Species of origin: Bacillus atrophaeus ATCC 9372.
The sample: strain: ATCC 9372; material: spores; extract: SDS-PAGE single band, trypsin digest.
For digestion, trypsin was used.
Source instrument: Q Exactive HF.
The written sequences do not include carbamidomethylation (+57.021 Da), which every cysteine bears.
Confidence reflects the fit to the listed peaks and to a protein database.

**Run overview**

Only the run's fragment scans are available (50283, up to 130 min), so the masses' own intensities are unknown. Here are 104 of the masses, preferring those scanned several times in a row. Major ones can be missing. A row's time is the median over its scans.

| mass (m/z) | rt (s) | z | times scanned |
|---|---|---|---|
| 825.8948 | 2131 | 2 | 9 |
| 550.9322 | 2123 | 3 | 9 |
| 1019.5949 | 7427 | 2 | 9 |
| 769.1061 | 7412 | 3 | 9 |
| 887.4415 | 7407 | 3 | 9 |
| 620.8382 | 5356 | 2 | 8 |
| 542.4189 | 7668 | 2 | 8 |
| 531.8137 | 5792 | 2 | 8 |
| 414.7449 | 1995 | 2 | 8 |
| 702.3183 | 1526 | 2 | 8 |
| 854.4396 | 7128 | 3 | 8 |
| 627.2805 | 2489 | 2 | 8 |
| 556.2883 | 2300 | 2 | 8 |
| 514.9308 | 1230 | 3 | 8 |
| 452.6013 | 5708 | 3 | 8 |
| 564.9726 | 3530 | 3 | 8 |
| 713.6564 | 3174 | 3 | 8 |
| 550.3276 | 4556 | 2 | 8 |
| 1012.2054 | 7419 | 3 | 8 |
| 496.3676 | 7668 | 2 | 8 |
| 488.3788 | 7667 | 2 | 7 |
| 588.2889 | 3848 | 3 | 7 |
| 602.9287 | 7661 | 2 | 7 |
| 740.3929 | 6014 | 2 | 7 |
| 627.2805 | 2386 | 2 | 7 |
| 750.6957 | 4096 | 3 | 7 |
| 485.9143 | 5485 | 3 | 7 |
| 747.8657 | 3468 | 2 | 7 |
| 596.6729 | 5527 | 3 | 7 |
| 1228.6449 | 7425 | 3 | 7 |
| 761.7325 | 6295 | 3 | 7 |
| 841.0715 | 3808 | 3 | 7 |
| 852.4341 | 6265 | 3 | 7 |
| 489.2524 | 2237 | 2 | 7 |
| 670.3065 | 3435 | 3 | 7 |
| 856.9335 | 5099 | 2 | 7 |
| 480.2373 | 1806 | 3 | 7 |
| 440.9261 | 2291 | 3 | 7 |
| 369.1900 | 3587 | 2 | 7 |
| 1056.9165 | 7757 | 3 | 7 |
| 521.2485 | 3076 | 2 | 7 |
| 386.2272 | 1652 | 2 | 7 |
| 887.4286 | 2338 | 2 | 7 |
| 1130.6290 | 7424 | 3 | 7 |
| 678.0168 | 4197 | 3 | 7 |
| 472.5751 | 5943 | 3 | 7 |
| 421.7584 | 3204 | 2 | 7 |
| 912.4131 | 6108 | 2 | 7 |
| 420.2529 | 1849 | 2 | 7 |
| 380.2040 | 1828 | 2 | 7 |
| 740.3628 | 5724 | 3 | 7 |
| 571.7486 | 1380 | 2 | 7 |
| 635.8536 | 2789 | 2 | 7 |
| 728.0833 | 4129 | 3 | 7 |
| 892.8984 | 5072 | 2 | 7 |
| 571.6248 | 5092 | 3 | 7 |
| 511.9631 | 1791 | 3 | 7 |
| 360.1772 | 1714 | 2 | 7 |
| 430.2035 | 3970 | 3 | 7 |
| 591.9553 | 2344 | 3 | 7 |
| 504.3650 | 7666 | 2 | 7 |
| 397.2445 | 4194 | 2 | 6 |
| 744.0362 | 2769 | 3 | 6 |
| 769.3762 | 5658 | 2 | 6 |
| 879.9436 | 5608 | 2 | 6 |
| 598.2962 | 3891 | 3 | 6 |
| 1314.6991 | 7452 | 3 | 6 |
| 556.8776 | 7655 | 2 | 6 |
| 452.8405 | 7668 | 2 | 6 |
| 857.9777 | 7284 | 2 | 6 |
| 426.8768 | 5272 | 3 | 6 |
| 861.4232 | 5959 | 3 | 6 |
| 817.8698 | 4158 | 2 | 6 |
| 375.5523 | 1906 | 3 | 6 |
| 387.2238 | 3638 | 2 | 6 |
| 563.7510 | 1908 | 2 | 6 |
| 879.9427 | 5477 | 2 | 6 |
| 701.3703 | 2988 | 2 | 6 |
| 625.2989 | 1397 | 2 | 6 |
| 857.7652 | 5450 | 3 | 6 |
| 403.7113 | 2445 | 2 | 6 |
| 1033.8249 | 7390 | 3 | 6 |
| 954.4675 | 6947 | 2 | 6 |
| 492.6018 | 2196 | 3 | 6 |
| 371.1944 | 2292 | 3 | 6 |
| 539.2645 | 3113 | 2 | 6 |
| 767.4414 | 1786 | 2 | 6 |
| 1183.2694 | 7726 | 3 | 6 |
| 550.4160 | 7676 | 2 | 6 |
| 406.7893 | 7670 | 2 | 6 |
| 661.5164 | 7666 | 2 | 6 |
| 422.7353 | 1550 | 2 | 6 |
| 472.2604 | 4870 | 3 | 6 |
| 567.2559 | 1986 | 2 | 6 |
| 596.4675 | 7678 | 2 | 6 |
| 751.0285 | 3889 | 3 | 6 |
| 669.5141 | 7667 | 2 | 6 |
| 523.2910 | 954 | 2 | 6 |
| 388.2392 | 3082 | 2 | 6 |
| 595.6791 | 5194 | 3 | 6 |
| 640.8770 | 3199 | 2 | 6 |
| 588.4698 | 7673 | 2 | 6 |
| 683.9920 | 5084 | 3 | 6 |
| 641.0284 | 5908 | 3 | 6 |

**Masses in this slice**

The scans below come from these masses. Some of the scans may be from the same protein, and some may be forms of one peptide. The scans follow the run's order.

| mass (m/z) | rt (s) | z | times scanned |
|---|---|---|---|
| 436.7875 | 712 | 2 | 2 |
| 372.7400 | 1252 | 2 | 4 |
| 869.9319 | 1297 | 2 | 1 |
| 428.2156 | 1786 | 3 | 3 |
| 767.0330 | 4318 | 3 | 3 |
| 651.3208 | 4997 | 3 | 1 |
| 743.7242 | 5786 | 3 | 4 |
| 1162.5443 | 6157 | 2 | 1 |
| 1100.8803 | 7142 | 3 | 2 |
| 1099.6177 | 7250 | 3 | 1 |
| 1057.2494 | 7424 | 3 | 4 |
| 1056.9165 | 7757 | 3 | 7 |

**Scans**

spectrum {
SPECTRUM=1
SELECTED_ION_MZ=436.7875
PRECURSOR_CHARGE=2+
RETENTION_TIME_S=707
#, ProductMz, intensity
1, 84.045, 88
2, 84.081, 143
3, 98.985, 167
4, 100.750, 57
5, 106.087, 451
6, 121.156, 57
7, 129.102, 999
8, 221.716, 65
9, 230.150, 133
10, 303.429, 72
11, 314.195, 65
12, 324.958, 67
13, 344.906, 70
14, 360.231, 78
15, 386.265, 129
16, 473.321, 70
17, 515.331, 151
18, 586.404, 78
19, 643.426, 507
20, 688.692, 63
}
Assigned peaks:
- y4, 473.321
- y5 +I, 586.404
- y6 +G, 643.426
- y7++ +K, 386.265
- b2 +TK, 230.150
- y1-H2O, 129.102
- imm K-NH3, 84.081
Suggested sequence: TKGILGRK - near certain, 99%

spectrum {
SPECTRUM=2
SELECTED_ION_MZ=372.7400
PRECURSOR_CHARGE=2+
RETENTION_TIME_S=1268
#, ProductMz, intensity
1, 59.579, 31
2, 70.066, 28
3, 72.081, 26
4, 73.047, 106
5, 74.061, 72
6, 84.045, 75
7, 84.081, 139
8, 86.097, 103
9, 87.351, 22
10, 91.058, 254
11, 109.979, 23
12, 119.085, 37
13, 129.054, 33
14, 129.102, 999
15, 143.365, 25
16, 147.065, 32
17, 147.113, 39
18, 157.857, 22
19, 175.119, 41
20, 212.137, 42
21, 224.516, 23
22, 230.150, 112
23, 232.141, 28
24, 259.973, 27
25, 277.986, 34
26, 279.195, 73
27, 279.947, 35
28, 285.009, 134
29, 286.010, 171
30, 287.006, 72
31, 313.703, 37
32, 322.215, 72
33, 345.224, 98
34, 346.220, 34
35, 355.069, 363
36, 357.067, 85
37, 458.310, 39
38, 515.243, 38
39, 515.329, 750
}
Relative to scan 1, the neutral mass is about 128.10 Da lighter. Shared peaks include that scan's b2. Shifted by that mass, divided by the ion's charge: scan 1's y4 to 345.224 (y3 here), y5 to 458.310 (y4 here), y6 to 515.329 (y5 here), y7++ to 322.215 (y6++ here).
Assigned peaks:
- y1 +R, 175.119
- y2 +G, 232.141
- y3 +L, 345.224
- y4 +I, 458.310
- y5 +G, 515.329
- y6++ +K, 322.215
- b2 +TK, 230.150
- y6-NH3++, 313.703
- b2-H2O, 212.137
- a1, 74.061
- imm K-NH3, 84.081
- imm L/I, 86.097
Suggested sequence: TKGILGR - near certain, 99%

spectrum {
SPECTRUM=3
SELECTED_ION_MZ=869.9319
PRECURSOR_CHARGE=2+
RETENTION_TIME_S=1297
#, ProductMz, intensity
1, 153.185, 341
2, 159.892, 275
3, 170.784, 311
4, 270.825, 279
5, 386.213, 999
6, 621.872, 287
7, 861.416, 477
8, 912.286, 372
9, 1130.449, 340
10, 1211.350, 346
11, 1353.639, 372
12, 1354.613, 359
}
Assigned peaks:
- y3 +PNR, 386.213
- b12, 1353.639
- prec-NH3++, 861.416
Suggested sequence: YHRRPGSMGPVDPNR - toss-up, 60%; else none of these - toss-up, 40%

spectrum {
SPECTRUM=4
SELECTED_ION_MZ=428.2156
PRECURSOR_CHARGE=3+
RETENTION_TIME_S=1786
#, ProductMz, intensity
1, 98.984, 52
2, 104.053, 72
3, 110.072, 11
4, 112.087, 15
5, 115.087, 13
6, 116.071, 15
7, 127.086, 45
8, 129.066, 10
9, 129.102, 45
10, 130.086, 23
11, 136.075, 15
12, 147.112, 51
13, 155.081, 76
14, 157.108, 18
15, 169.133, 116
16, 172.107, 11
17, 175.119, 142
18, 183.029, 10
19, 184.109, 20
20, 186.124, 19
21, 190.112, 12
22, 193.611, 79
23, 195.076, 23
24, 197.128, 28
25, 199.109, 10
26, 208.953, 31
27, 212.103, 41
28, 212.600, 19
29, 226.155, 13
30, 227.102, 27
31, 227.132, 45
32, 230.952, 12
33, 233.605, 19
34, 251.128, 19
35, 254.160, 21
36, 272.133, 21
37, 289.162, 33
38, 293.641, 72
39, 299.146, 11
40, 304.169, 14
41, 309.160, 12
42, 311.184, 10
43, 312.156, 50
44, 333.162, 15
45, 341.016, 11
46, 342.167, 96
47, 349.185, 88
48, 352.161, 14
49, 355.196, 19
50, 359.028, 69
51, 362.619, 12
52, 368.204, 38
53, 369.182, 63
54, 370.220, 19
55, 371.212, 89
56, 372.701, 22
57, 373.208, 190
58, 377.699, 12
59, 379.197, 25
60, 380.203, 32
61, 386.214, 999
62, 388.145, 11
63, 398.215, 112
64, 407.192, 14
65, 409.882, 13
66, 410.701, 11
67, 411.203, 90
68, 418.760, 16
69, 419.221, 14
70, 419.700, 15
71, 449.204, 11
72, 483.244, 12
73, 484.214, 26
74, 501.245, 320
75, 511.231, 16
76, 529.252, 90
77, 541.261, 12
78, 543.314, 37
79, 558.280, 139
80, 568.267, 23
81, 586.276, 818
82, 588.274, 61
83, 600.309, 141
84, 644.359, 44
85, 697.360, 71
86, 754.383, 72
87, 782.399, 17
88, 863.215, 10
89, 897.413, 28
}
Assigned peaks:
- y1 +R, 175.119
- y2 +N, 289.162
- y3 +P, 386.214
- y3++, 193.611
- y4 +D, 501.245
- y4++, 251.128
- y5 +V, 600.309
- y6 +P, 697.360
- y6++, 349.185
- y7 +G, 754.383
- y7++, 377.699
- b2 +RP, 254.160
- b3 +G, 311.184
- b4 +S, 398.215
- b5 +M, 529.252
- b6 +G, 586.276
- b6++, 293.641
- b7++ +P, 342.167
- b8 +V, 782.399
- b9 +D, 897.413
- y1-H2O, 157.108
- y2-NH3, 272.133
- y3-H2O, 368.204
- y3-NH3, 369.182
- y4-NH3, 484.214
- b4-H2O, 380.203
- b6-H2O, 568.267
- b7-H2O++, 333.162
- a4, 370.220
- a6, 558.280
- int(PG-CO), 127.086
- int(PG), 155.081
- int(PV-CO), 169.133
- int(PN-CO), 184.109
- int(PV), 197.128
- int(PN), 212.103
- int(PVD), 312.156
- imm M, 104.053
- imm R-NH3, 112.087
Suggested sequence: RPGSMGPVDPNR - near certain, 99%

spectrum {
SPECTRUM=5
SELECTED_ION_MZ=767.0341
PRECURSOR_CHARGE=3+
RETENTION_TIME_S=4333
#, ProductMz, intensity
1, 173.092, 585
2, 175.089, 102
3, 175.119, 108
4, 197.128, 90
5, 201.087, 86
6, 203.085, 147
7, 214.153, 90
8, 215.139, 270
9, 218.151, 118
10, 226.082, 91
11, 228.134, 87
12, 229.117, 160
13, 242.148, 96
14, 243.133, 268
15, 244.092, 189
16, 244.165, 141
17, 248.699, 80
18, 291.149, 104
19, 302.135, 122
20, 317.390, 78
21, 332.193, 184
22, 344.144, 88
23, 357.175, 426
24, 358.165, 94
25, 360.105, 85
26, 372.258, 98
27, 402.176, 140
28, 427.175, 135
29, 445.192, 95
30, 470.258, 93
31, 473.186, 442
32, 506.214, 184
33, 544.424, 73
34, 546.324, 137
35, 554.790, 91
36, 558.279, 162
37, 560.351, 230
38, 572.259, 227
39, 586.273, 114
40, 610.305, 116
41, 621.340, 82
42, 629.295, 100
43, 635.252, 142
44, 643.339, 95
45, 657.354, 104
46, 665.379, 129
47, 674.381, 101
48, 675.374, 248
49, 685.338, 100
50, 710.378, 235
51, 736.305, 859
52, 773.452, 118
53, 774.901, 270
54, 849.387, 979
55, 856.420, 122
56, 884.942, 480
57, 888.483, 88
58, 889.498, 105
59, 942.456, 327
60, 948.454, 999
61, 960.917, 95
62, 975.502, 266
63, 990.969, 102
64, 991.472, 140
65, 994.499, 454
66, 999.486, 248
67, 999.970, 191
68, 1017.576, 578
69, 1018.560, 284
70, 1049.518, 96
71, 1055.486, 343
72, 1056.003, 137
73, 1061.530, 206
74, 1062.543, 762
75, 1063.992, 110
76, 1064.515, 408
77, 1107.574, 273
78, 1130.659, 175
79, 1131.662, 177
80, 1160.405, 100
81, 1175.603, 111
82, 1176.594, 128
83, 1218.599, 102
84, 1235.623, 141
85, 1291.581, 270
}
Assigned peaks:
- y4, 560.351
- y5 +D, 675.374
- y8 +GFD, 994.499
- y9 +L, 1107.574
- y10 +Q, 1235.623
- y12++ +AI, 710.378
- y13++ +E, 774.901
- y14++ +Y, 856.420
- y15++ +G, 884.942
- y16++ +D, 942.456
- y17++ +N, 999.486
- y18++ +E, 1063.992
- b2 +TA, 173.092
- b3 +E, 302.135
- y10-NH3, 1218.599
- y17-NH3++, 990.969
- y18-NH3++, 1055.486
- y17-NH3++ 13C, 991.472
Suggested sequence: TAENDGYEAIQLGFDDKREK - near certain, 99%

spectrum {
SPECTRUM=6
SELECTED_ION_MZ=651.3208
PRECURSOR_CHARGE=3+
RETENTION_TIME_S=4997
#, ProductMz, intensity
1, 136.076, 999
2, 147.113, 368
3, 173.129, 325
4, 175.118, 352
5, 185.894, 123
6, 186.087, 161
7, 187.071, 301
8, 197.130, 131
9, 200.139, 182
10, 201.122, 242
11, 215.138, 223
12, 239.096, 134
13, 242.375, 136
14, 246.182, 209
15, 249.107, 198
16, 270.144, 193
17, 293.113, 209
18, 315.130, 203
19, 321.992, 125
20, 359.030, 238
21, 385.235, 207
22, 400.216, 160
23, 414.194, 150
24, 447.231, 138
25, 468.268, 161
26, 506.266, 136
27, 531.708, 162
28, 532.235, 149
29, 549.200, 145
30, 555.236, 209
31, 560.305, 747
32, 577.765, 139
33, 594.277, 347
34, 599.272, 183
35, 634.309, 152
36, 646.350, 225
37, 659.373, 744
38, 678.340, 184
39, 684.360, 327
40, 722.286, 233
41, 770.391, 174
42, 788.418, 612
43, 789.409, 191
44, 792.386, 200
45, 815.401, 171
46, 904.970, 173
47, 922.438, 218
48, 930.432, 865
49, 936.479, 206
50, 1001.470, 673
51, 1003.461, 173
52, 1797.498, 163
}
Assigned peaks:
- y1 +K, 147.113
- y2 +V, 246.182
- y5 +GQE, 560.305
- y6 +V, 659.373
- y7 +E, 788.418
- b6, 684.360
- b7 +M, 815.401
- b8 +D, 930.432
- b9 +A, 1001.470
- y7-H2O, 770.391
- a2, 215.138
- int(GQ), 186.087
- int(DA), 187.071
- int(YE), 293.113
- int(GQE), 315.130
- int(EVGQ), 414.194
- imm Y, 136.076
Suggested sequence: ELRGVEMDAYEVGQEVK - near certain, 99%

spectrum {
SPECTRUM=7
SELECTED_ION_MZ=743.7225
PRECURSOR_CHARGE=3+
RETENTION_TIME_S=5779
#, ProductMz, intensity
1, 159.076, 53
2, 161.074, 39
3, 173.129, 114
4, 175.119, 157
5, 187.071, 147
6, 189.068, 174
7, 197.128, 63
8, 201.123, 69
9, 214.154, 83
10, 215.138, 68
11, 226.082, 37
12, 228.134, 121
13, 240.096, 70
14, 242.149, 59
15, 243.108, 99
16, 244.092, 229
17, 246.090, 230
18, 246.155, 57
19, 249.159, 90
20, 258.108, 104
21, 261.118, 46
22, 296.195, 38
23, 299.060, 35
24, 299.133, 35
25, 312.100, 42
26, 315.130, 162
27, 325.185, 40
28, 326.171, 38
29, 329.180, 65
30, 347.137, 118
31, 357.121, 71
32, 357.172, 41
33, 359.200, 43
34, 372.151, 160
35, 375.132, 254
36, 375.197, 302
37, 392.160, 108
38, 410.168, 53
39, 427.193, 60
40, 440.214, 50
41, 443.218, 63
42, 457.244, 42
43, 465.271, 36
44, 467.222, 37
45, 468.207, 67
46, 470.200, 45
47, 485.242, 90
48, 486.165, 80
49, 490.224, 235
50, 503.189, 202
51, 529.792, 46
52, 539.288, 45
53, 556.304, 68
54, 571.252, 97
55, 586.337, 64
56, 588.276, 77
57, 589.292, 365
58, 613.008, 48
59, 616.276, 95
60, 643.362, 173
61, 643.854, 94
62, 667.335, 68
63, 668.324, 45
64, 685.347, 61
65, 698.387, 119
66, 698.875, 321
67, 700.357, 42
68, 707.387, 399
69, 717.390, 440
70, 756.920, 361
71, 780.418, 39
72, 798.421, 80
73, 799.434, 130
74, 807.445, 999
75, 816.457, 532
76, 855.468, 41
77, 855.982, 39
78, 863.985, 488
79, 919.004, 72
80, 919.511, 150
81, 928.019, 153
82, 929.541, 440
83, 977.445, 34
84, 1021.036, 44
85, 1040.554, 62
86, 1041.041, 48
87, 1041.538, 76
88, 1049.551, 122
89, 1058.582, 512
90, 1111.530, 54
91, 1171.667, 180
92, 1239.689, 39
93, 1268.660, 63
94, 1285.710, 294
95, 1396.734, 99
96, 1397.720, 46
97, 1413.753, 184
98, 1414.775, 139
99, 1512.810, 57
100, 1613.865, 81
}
Assigned peaks:
- y1 +R, 175.119
- y3 +AE, 375.197
- y4 +D, 490.224
- y5 +V, 589.292
- y6 +K, 717.390
- y6++, 359.200
- y7 +V, 816.457
- y8 +I, 929.541
- y8++, 465.271
- y9 +E, 1058.582
- y9++, 529.792
- y10 +L, 1171.667
- y10++, 586.337
- y11 +N, 1285.710
- y11++, 643.362
- y12 +Q, 1413.753
- y12++, 707.387
- y13++ +V, 756.920
- y14 +T, 1613.865
- y14++, 807.445
- y15++ +I, 863.985
- y16++ +Q, 928.019
- y18++ +GE, 1021.036
- y19++ +G, 1049.551
- b2 +MG, 189.068
- b3 +G, 246.090
- b4 +E, 375.132
- b5 +Q, 503.189
- b6 +I, 616.276
- y6-NH3, 700.357
- y7-NH3, 799.434
- y12-NH3, 1396.734
- y12-H2O++, 698.387
- y12-NH3++, 698.875
- y15-NH3++, 855.468
- y16-H2O++, 919.004
- y16-NH3++, 919.511
- y19-NH3++, 1041.041
- b4-H2O, 357.121
- b5-NH3, 486.165
- a2, 161.074
- a4, 347.137
- a6, 588.276
- int(GE-CO), 159.076
- int(TV-CO), 173.129
- int(GE), 187.071
- int(IT-H2O), 197.128
- int(TV), 201.123
- int(QI-CO), 214.154
- int(IT), 215.138
- int(GGE-H2O), 226.082
- int(VQ), 228.134
- int(EQ-H2O), 240.096
- int(QI), 242.149
- int(QN), 243.108
- int(GGE), 244.092
- int(EQ), 258.108
- int(GEQ), 315.130
- int(TVQ), 329.180
- int(GGEQ), 372.151
- y19-NH3++ 13C, 1041.538
Suggested sequence: MGGEQITVQNLEIVKVDAER - near certain, 99%

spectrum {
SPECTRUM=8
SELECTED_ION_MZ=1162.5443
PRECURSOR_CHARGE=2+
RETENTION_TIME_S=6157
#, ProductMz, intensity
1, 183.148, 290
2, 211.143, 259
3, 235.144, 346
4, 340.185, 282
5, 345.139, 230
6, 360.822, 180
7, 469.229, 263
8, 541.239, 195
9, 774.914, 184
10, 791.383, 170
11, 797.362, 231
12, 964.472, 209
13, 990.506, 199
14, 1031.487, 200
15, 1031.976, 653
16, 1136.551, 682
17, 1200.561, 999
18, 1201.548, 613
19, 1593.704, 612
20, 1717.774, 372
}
Assigned peaks: nothing assigned
Suggested sequence: unidentified

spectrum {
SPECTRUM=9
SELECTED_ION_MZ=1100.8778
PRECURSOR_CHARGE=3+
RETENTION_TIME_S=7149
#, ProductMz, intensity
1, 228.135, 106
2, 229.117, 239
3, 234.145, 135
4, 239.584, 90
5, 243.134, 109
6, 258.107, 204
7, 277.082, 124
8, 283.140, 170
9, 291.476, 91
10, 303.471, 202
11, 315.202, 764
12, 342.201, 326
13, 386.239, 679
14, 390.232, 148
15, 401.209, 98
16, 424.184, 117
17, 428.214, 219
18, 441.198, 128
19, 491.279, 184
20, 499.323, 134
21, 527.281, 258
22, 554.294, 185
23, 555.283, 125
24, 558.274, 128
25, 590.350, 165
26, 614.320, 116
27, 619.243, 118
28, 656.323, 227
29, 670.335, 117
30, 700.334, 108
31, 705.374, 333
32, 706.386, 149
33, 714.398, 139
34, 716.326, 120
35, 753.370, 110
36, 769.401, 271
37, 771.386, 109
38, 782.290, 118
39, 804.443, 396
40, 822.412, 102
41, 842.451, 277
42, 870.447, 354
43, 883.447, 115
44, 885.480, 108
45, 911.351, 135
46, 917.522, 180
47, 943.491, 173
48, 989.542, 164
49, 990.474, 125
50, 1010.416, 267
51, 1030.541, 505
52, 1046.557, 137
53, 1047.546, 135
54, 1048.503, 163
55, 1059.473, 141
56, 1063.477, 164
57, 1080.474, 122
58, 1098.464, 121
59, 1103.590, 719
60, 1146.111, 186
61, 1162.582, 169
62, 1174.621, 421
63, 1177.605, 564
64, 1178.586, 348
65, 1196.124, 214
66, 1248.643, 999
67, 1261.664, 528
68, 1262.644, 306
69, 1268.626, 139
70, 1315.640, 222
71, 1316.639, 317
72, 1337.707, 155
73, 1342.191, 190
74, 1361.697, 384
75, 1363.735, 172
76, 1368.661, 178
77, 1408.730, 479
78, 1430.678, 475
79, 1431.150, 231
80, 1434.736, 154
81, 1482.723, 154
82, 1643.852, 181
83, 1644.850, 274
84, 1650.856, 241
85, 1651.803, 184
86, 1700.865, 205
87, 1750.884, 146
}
Assigned peaks:
- y2 +SK, 234.145
- y4 +GV, 390.232
- y5 +T, 491.279
- y6 +V, 590.350
- y7 +D, 705.374
- y8 +V, 804.443
- y9 +I, 917.522
- y10 +E, 1046.557
- y11 +G, 1103.590
- y12 +A, 1174.621
- y13 +S, 1261.664
- y14 +F, 1408.730
- y16 +EI, 1650.856
- y22++, 1146.111
- y27++, 1434.736
- b6, 619.243
- b7 +Y, 782.290
- b8 +E, 911.351
- b9 +V, 1010.416
- y3-H2O, 315.202
- int(AGE), 258.107
- int(VEI), 342.201
Suggested sequence: GVEM(+15.99)DAYEVGQEVKVEIFSAGEIVDVTGVSK - near certain, 99%

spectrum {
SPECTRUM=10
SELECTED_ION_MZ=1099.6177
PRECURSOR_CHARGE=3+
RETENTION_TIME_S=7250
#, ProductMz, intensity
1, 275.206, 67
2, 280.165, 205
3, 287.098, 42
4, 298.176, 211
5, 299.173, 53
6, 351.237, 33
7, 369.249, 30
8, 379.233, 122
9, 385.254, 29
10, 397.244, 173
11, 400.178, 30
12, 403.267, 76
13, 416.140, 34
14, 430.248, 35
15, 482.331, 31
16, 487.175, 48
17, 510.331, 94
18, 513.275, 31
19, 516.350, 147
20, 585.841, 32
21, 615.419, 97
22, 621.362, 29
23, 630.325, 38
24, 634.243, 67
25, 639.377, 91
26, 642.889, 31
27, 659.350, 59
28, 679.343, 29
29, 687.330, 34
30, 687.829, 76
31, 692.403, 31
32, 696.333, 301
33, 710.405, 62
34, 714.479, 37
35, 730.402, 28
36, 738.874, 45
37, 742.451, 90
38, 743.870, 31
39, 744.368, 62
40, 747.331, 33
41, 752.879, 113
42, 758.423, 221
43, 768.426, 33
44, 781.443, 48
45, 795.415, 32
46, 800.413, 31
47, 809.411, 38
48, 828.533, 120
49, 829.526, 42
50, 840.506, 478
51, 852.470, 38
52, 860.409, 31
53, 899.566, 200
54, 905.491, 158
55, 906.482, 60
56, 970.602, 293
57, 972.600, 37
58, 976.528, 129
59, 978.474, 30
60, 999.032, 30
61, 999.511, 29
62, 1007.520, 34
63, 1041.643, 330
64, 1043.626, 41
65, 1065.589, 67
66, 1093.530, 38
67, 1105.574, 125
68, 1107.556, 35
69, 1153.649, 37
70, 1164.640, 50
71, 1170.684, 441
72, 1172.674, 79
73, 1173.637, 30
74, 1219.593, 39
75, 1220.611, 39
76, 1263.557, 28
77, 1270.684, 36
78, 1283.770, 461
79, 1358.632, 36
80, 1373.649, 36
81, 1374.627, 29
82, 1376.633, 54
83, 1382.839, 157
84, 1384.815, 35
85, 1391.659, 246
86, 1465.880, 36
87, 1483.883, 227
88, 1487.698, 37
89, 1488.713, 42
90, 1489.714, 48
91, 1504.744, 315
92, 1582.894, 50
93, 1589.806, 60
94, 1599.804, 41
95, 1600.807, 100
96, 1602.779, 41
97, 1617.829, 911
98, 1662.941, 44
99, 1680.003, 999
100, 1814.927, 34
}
Assigned peaks:
- y2 +KK, 275.206
- y3 +Q, 403.267
- y4 +L, 516.350
- y5 +V, 615.419
- y6 +V, 714.479
- y7 +N, 828.533
- y8 +A, 899.566
- y9 +A, 970.602
- y10 +A, 1041.643
- y11 +E, 1170.684
- y11++, 585.841
- y12 +I, 1283.770
- y13 +V, 1382.839
- y14 +T, 1483.883
- y14++, 742.451
- y16 +PV, 1680.003
- y16++, 840.506
- b4, 430.248
- b6 +TQ, 659.350
- b7 +V, 758.423
- b8 +F, 905.491
- b9 +A, 976.528
- b10 +E, 1105.574
- b13 +NGD, 1391.659
- b13++, 696.333
- b14 +L, 1504.744
- b14++, 752.879
- b15 +I, 1617.829
- b15++, 809.411
- y3-H2O, 385.254
- y11-NH3, 1153.649
- y14-H2O, 1465.880
- b13-H2O, 1373.649
- b13-NH3, 1374.627
- b13-H2O++, 687.330
- b13-NH3++, 687.829
- b14-H2O++, 743.870
- b14-NH3++, 744.368
- b15-H2O, 1599.804
- b15-NH3, 1600.807
- b15-H2O++, 800.413
- b19-NH3++, 999.032
- int(PVT-H2O), 280.165
- int(NGD), 287.098
- int(PVT), 298.176
- int(PVTV), 397.244
- int(ENGD), 416.140
- int(PVTVI), 510.331
Suggested sequence: KIGMTQVFAENGDLIPVTVIEAAANVVLQKK - near certain, 99%

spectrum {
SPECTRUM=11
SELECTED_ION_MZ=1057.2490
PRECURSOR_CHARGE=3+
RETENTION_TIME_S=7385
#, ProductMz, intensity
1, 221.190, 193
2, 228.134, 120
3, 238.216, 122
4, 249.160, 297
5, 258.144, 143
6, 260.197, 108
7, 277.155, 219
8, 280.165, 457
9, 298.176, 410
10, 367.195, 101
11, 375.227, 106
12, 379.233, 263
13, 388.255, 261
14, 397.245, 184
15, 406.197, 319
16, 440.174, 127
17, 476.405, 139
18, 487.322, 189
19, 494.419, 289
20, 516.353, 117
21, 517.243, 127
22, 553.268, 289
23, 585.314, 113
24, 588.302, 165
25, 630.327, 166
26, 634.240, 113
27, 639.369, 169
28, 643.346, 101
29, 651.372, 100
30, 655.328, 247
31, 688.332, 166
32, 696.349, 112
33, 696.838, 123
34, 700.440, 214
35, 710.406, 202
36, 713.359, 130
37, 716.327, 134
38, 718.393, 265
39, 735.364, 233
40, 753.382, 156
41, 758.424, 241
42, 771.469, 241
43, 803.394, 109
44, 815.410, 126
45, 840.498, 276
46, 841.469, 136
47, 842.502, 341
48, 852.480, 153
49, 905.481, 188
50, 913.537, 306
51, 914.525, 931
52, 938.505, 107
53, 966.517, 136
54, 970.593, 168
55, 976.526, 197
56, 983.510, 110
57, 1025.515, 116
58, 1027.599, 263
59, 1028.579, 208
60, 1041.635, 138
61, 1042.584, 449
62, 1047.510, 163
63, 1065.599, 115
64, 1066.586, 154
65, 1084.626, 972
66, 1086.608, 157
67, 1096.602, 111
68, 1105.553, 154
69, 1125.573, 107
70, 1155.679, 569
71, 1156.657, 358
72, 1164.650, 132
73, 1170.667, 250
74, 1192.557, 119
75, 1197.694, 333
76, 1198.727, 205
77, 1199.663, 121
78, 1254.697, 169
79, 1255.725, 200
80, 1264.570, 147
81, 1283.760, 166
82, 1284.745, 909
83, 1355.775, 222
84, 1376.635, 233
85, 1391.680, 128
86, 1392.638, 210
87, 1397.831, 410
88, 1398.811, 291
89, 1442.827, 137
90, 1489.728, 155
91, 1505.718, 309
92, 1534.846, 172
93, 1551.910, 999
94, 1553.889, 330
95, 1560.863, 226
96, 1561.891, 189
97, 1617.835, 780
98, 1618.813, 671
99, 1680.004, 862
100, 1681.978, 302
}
Relative to scan 10, this peptide measures about 127.11 Da lighter. Recurring here: that scan's b7, b8, b9 and b10.
Assigned peaks:
- y3 +LQK, 388.255
- y4 +V, 487.322
- y6 +NV, 700.440
- y7 +A, 771.469
- y8 +A, 842.502
- y9 +A, 913.537
- y10 +E, 1042.584
- y11 +I, 1155.679
- y13 +TV, 1355.775
- y15 +PV, 1551.910
- b7, 758.424
- b8 +F, 905.481
- b9 +A, 976.526
- b10 +E, 1105.553
- b13 +N(+0.98)GD, 1392.638
- b13++, 696.838
- b14 +L, 1505.718
- b14++, 753.382
- b15 +I, 1618.813
- y2-NH3, 258.144
- int(PVT-H2O), 280.165
- int(PVT), 298.176
- int(PVTV), 397.245
- int(PVTVIE), 639.369
Suggested sequence: KIGMTQVFAEN(+0.98)GDLIPVTVIEAAANVVLQK - very likely, 90%

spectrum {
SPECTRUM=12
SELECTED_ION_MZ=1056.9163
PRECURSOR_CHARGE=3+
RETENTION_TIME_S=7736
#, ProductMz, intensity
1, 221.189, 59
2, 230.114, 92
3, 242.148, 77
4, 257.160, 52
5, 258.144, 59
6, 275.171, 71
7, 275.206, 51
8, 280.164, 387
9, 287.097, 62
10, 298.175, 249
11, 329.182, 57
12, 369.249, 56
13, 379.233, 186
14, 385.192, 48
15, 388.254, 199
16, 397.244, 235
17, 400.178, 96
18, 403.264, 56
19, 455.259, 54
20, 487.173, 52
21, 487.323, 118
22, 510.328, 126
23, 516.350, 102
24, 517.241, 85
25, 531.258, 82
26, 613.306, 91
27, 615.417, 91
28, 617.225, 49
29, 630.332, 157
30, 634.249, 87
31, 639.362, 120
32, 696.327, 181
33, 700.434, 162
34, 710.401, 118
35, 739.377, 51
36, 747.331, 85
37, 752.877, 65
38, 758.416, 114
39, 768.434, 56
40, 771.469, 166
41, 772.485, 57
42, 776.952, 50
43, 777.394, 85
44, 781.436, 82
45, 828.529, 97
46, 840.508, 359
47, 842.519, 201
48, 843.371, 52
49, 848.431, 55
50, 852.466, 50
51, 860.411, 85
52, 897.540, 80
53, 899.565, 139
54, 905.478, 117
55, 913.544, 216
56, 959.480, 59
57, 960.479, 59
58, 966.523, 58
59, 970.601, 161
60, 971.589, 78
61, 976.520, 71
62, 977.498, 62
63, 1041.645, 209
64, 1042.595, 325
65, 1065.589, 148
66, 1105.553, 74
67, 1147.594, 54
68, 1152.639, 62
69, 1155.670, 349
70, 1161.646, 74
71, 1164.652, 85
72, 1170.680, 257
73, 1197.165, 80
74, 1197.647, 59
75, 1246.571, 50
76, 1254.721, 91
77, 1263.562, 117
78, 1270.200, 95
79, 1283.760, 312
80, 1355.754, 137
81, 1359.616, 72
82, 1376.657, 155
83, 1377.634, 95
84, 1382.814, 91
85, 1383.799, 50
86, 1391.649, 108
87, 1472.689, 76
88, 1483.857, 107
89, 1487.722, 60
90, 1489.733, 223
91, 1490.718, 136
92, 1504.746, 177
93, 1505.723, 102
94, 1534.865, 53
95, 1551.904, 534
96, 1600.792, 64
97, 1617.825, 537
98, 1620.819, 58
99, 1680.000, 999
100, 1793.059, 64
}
Compared with scan 10, the neutral mass is about 128.10 Da lighter. Recurring here: that scan's y8, y9, y10, y11, y12, y13, y16 and y16++. Shifted by that mass: that scan's b6 to 531.258 (b5 here), b7 to 630.332 (b6 here), b8 to 777.394 (b7 here), b9 to 848.431 (b8 here), b13 to 1263.562 (b12 here).
Assigned peaks:
- y2 +KK, 275.206
- y3 +Q, 403.264
- y4 +L, 516.350
- y5 +V, 615.417
- y7 +NV, 828.529
- y8 +A, 899.565
- y9 +A, 970.601
- y10 +A, 1041.645
- y11 +E, 1170.680
- y12 +I, 1283.760
- y13 +V, 1382.814
- y16 +PVT, 1680.000
- y16++, 840.508
- y24++, 1270.200
- b5, 531.258
- b6 +V, 630.332
- b7 +F, 777.394
- b8 +A, 848.431
- b12, 1263.562
- b13 +L, 1376.657
- b14 +I, 1489.733
- y22-NH3++, 1152.639
- b4-H2O, 385.192
- b6-NH3, 613.306
- b13-NH3, 1359.616
- b14-NH3, 1472.689
- int(PVT-H2O), 280.164
- int(NGD), 287.097
- int(PVT), 298.175
- int(TQV), 329.182
- int(PVTV), 397.244
- int(NGDL), 400.178
- int(PVTVI), 510.328
Suggested sequence: IGMTQVFAENGDLIPVTVIEAAANVVLQKK - near certain, 98%

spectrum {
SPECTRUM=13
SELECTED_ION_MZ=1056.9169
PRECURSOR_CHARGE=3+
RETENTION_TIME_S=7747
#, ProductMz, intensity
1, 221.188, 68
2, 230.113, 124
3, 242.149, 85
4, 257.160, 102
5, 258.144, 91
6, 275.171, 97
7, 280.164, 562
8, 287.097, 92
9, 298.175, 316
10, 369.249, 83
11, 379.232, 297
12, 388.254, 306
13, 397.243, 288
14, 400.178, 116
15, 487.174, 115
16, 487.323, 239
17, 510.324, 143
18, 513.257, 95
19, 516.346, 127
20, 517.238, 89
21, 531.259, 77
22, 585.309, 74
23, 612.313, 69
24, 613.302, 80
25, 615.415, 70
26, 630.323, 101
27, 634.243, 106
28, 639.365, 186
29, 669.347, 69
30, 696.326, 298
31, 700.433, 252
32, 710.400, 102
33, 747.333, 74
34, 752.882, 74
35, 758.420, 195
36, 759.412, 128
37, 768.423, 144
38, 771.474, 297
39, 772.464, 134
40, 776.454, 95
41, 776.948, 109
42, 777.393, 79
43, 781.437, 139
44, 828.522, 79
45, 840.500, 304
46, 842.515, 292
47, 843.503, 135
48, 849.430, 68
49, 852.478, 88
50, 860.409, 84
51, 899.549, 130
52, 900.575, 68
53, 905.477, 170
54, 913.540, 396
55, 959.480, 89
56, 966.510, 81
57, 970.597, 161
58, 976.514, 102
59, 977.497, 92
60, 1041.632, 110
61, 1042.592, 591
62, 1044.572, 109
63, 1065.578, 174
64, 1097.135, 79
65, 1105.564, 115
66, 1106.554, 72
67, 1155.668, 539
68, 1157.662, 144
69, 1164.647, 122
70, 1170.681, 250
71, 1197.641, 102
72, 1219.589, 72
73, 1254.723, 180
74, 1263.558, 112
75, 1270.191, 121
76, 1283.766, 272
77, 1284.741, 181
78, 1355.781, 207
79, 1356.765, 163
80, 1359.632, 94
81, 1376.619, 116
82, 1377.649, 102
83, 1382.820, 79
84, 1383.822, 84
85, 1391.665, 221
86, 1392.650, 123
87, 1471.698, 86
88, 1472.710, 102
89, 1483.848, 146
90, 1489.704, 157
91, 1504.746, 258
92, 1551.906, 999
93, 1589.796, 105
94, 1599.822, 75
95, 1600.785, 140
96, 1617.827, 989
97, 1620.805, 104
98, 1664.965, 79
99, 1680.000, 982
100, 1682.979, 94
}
Compared with scan 11, this peptide measures about 1.00 Da lighter. The peaks in common include scan 11's y6, y7, y8, y9, y10, y11, y13 and y15. Moved by the same mass, divided by the ion's charge: scan 11's b13 to 1391.665, b13++ to 696.326, b14 to 1504.746, b14++ to 752.882, b15 to 1617.827.
Assigned peaks:
- y2 +QK, 275.171
- y3 +L, 388.254
- y4 +V, 487.323
- y6 +NV, 700.433
- y7 +A, 771.474
- y8 +A, 842.515
- y9 +A, 913.540
- y10 +E, 1042.592
- y11 +I, 1155.668
- y12 +V, 1254.723
- y13 +T, 1355.781
- y15 +PV, 1551.906
- y15++, 776.454
- y16 +I, 1664.965
- b7, 758.420
- b8 +F, 905.477
- b9 +A, 976.514
- b10 +E, 1105.564
- b13 +NGD, 1391.665
- b13++, 696.326
- b14 +L, 1504.746
- b14++, 752.882
- b15 +I, 1617.827
- y2-H2O, 257.160
- y2-NH3, 258.144
- y23-NH3++, 1197.641
- b15-H2O, 1599.822
- b15-NH3, 1600.785
- b16-NH3++, 849.430
- int(TQ), 230.113
- int(LQ), 242.149
- int(PVT-H2O), 280.164
- int(NGD), 287.097
- int(PVT), 298.175
- int(PVTV), 397.243
- int(PVTVI), 510.324
- int(PVTVIE), 639.365
Suggested sequence: KIGMTQVFAENGDLIPVTVIEAAANVVLQK - near certain, 99%

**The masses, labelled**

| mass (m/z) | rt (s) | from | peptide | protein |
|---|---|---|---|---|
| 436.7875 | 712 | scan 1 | TKGILGRK | rplC |
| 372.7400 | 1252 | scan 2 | TKGILGR | rplC |
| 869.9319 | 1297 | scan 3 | YHRRPGSMGPVDPNR (uncertain) | rplC, if the peptide is right |
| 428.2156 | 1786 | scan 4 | RPGSMGPVDPNR | rplC |
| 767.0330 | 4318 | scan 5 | TAENDGYEAIQLGFDDKREK | rplC |
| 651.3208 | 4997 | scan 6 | ELRGVEMDAYEVGQEVK | rplC |
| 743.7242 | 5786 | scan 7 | MGGEQITVQNLEIVKVDAER | rplC |
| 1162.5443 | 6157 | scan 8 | unknown | - |
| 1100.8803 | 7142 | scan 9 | GVEM(+15.99)DAYEVGQEVKVEIFSAGEIVDVTGVSK | rplC |
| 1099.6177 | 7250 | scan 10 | KIGMTQVFAENGDLIPVTVIEAAANVVLQKK | rplC |
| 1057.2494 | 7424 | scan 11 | KIGMTQVFAEN(+0.98)GDLIPVTVIEAAANVVLQK | rplC |
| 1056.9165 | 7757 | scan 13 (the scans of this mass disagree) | KIGMTQVFAENGDLIPVTVIEAAANVVLQK | rplC |

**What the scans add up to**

- Scans 1, 2, 4, 5, 6, 7, 9, 10, 11, 12 and 13: 10 peptides of Large ribosomal subunit protein uL3 (rplC, A0ABN3ZFE3). These scans cover residues 2-59, 82-115, 142-153 and 164-183 of its 209 residues. Scan 3 may belong here too.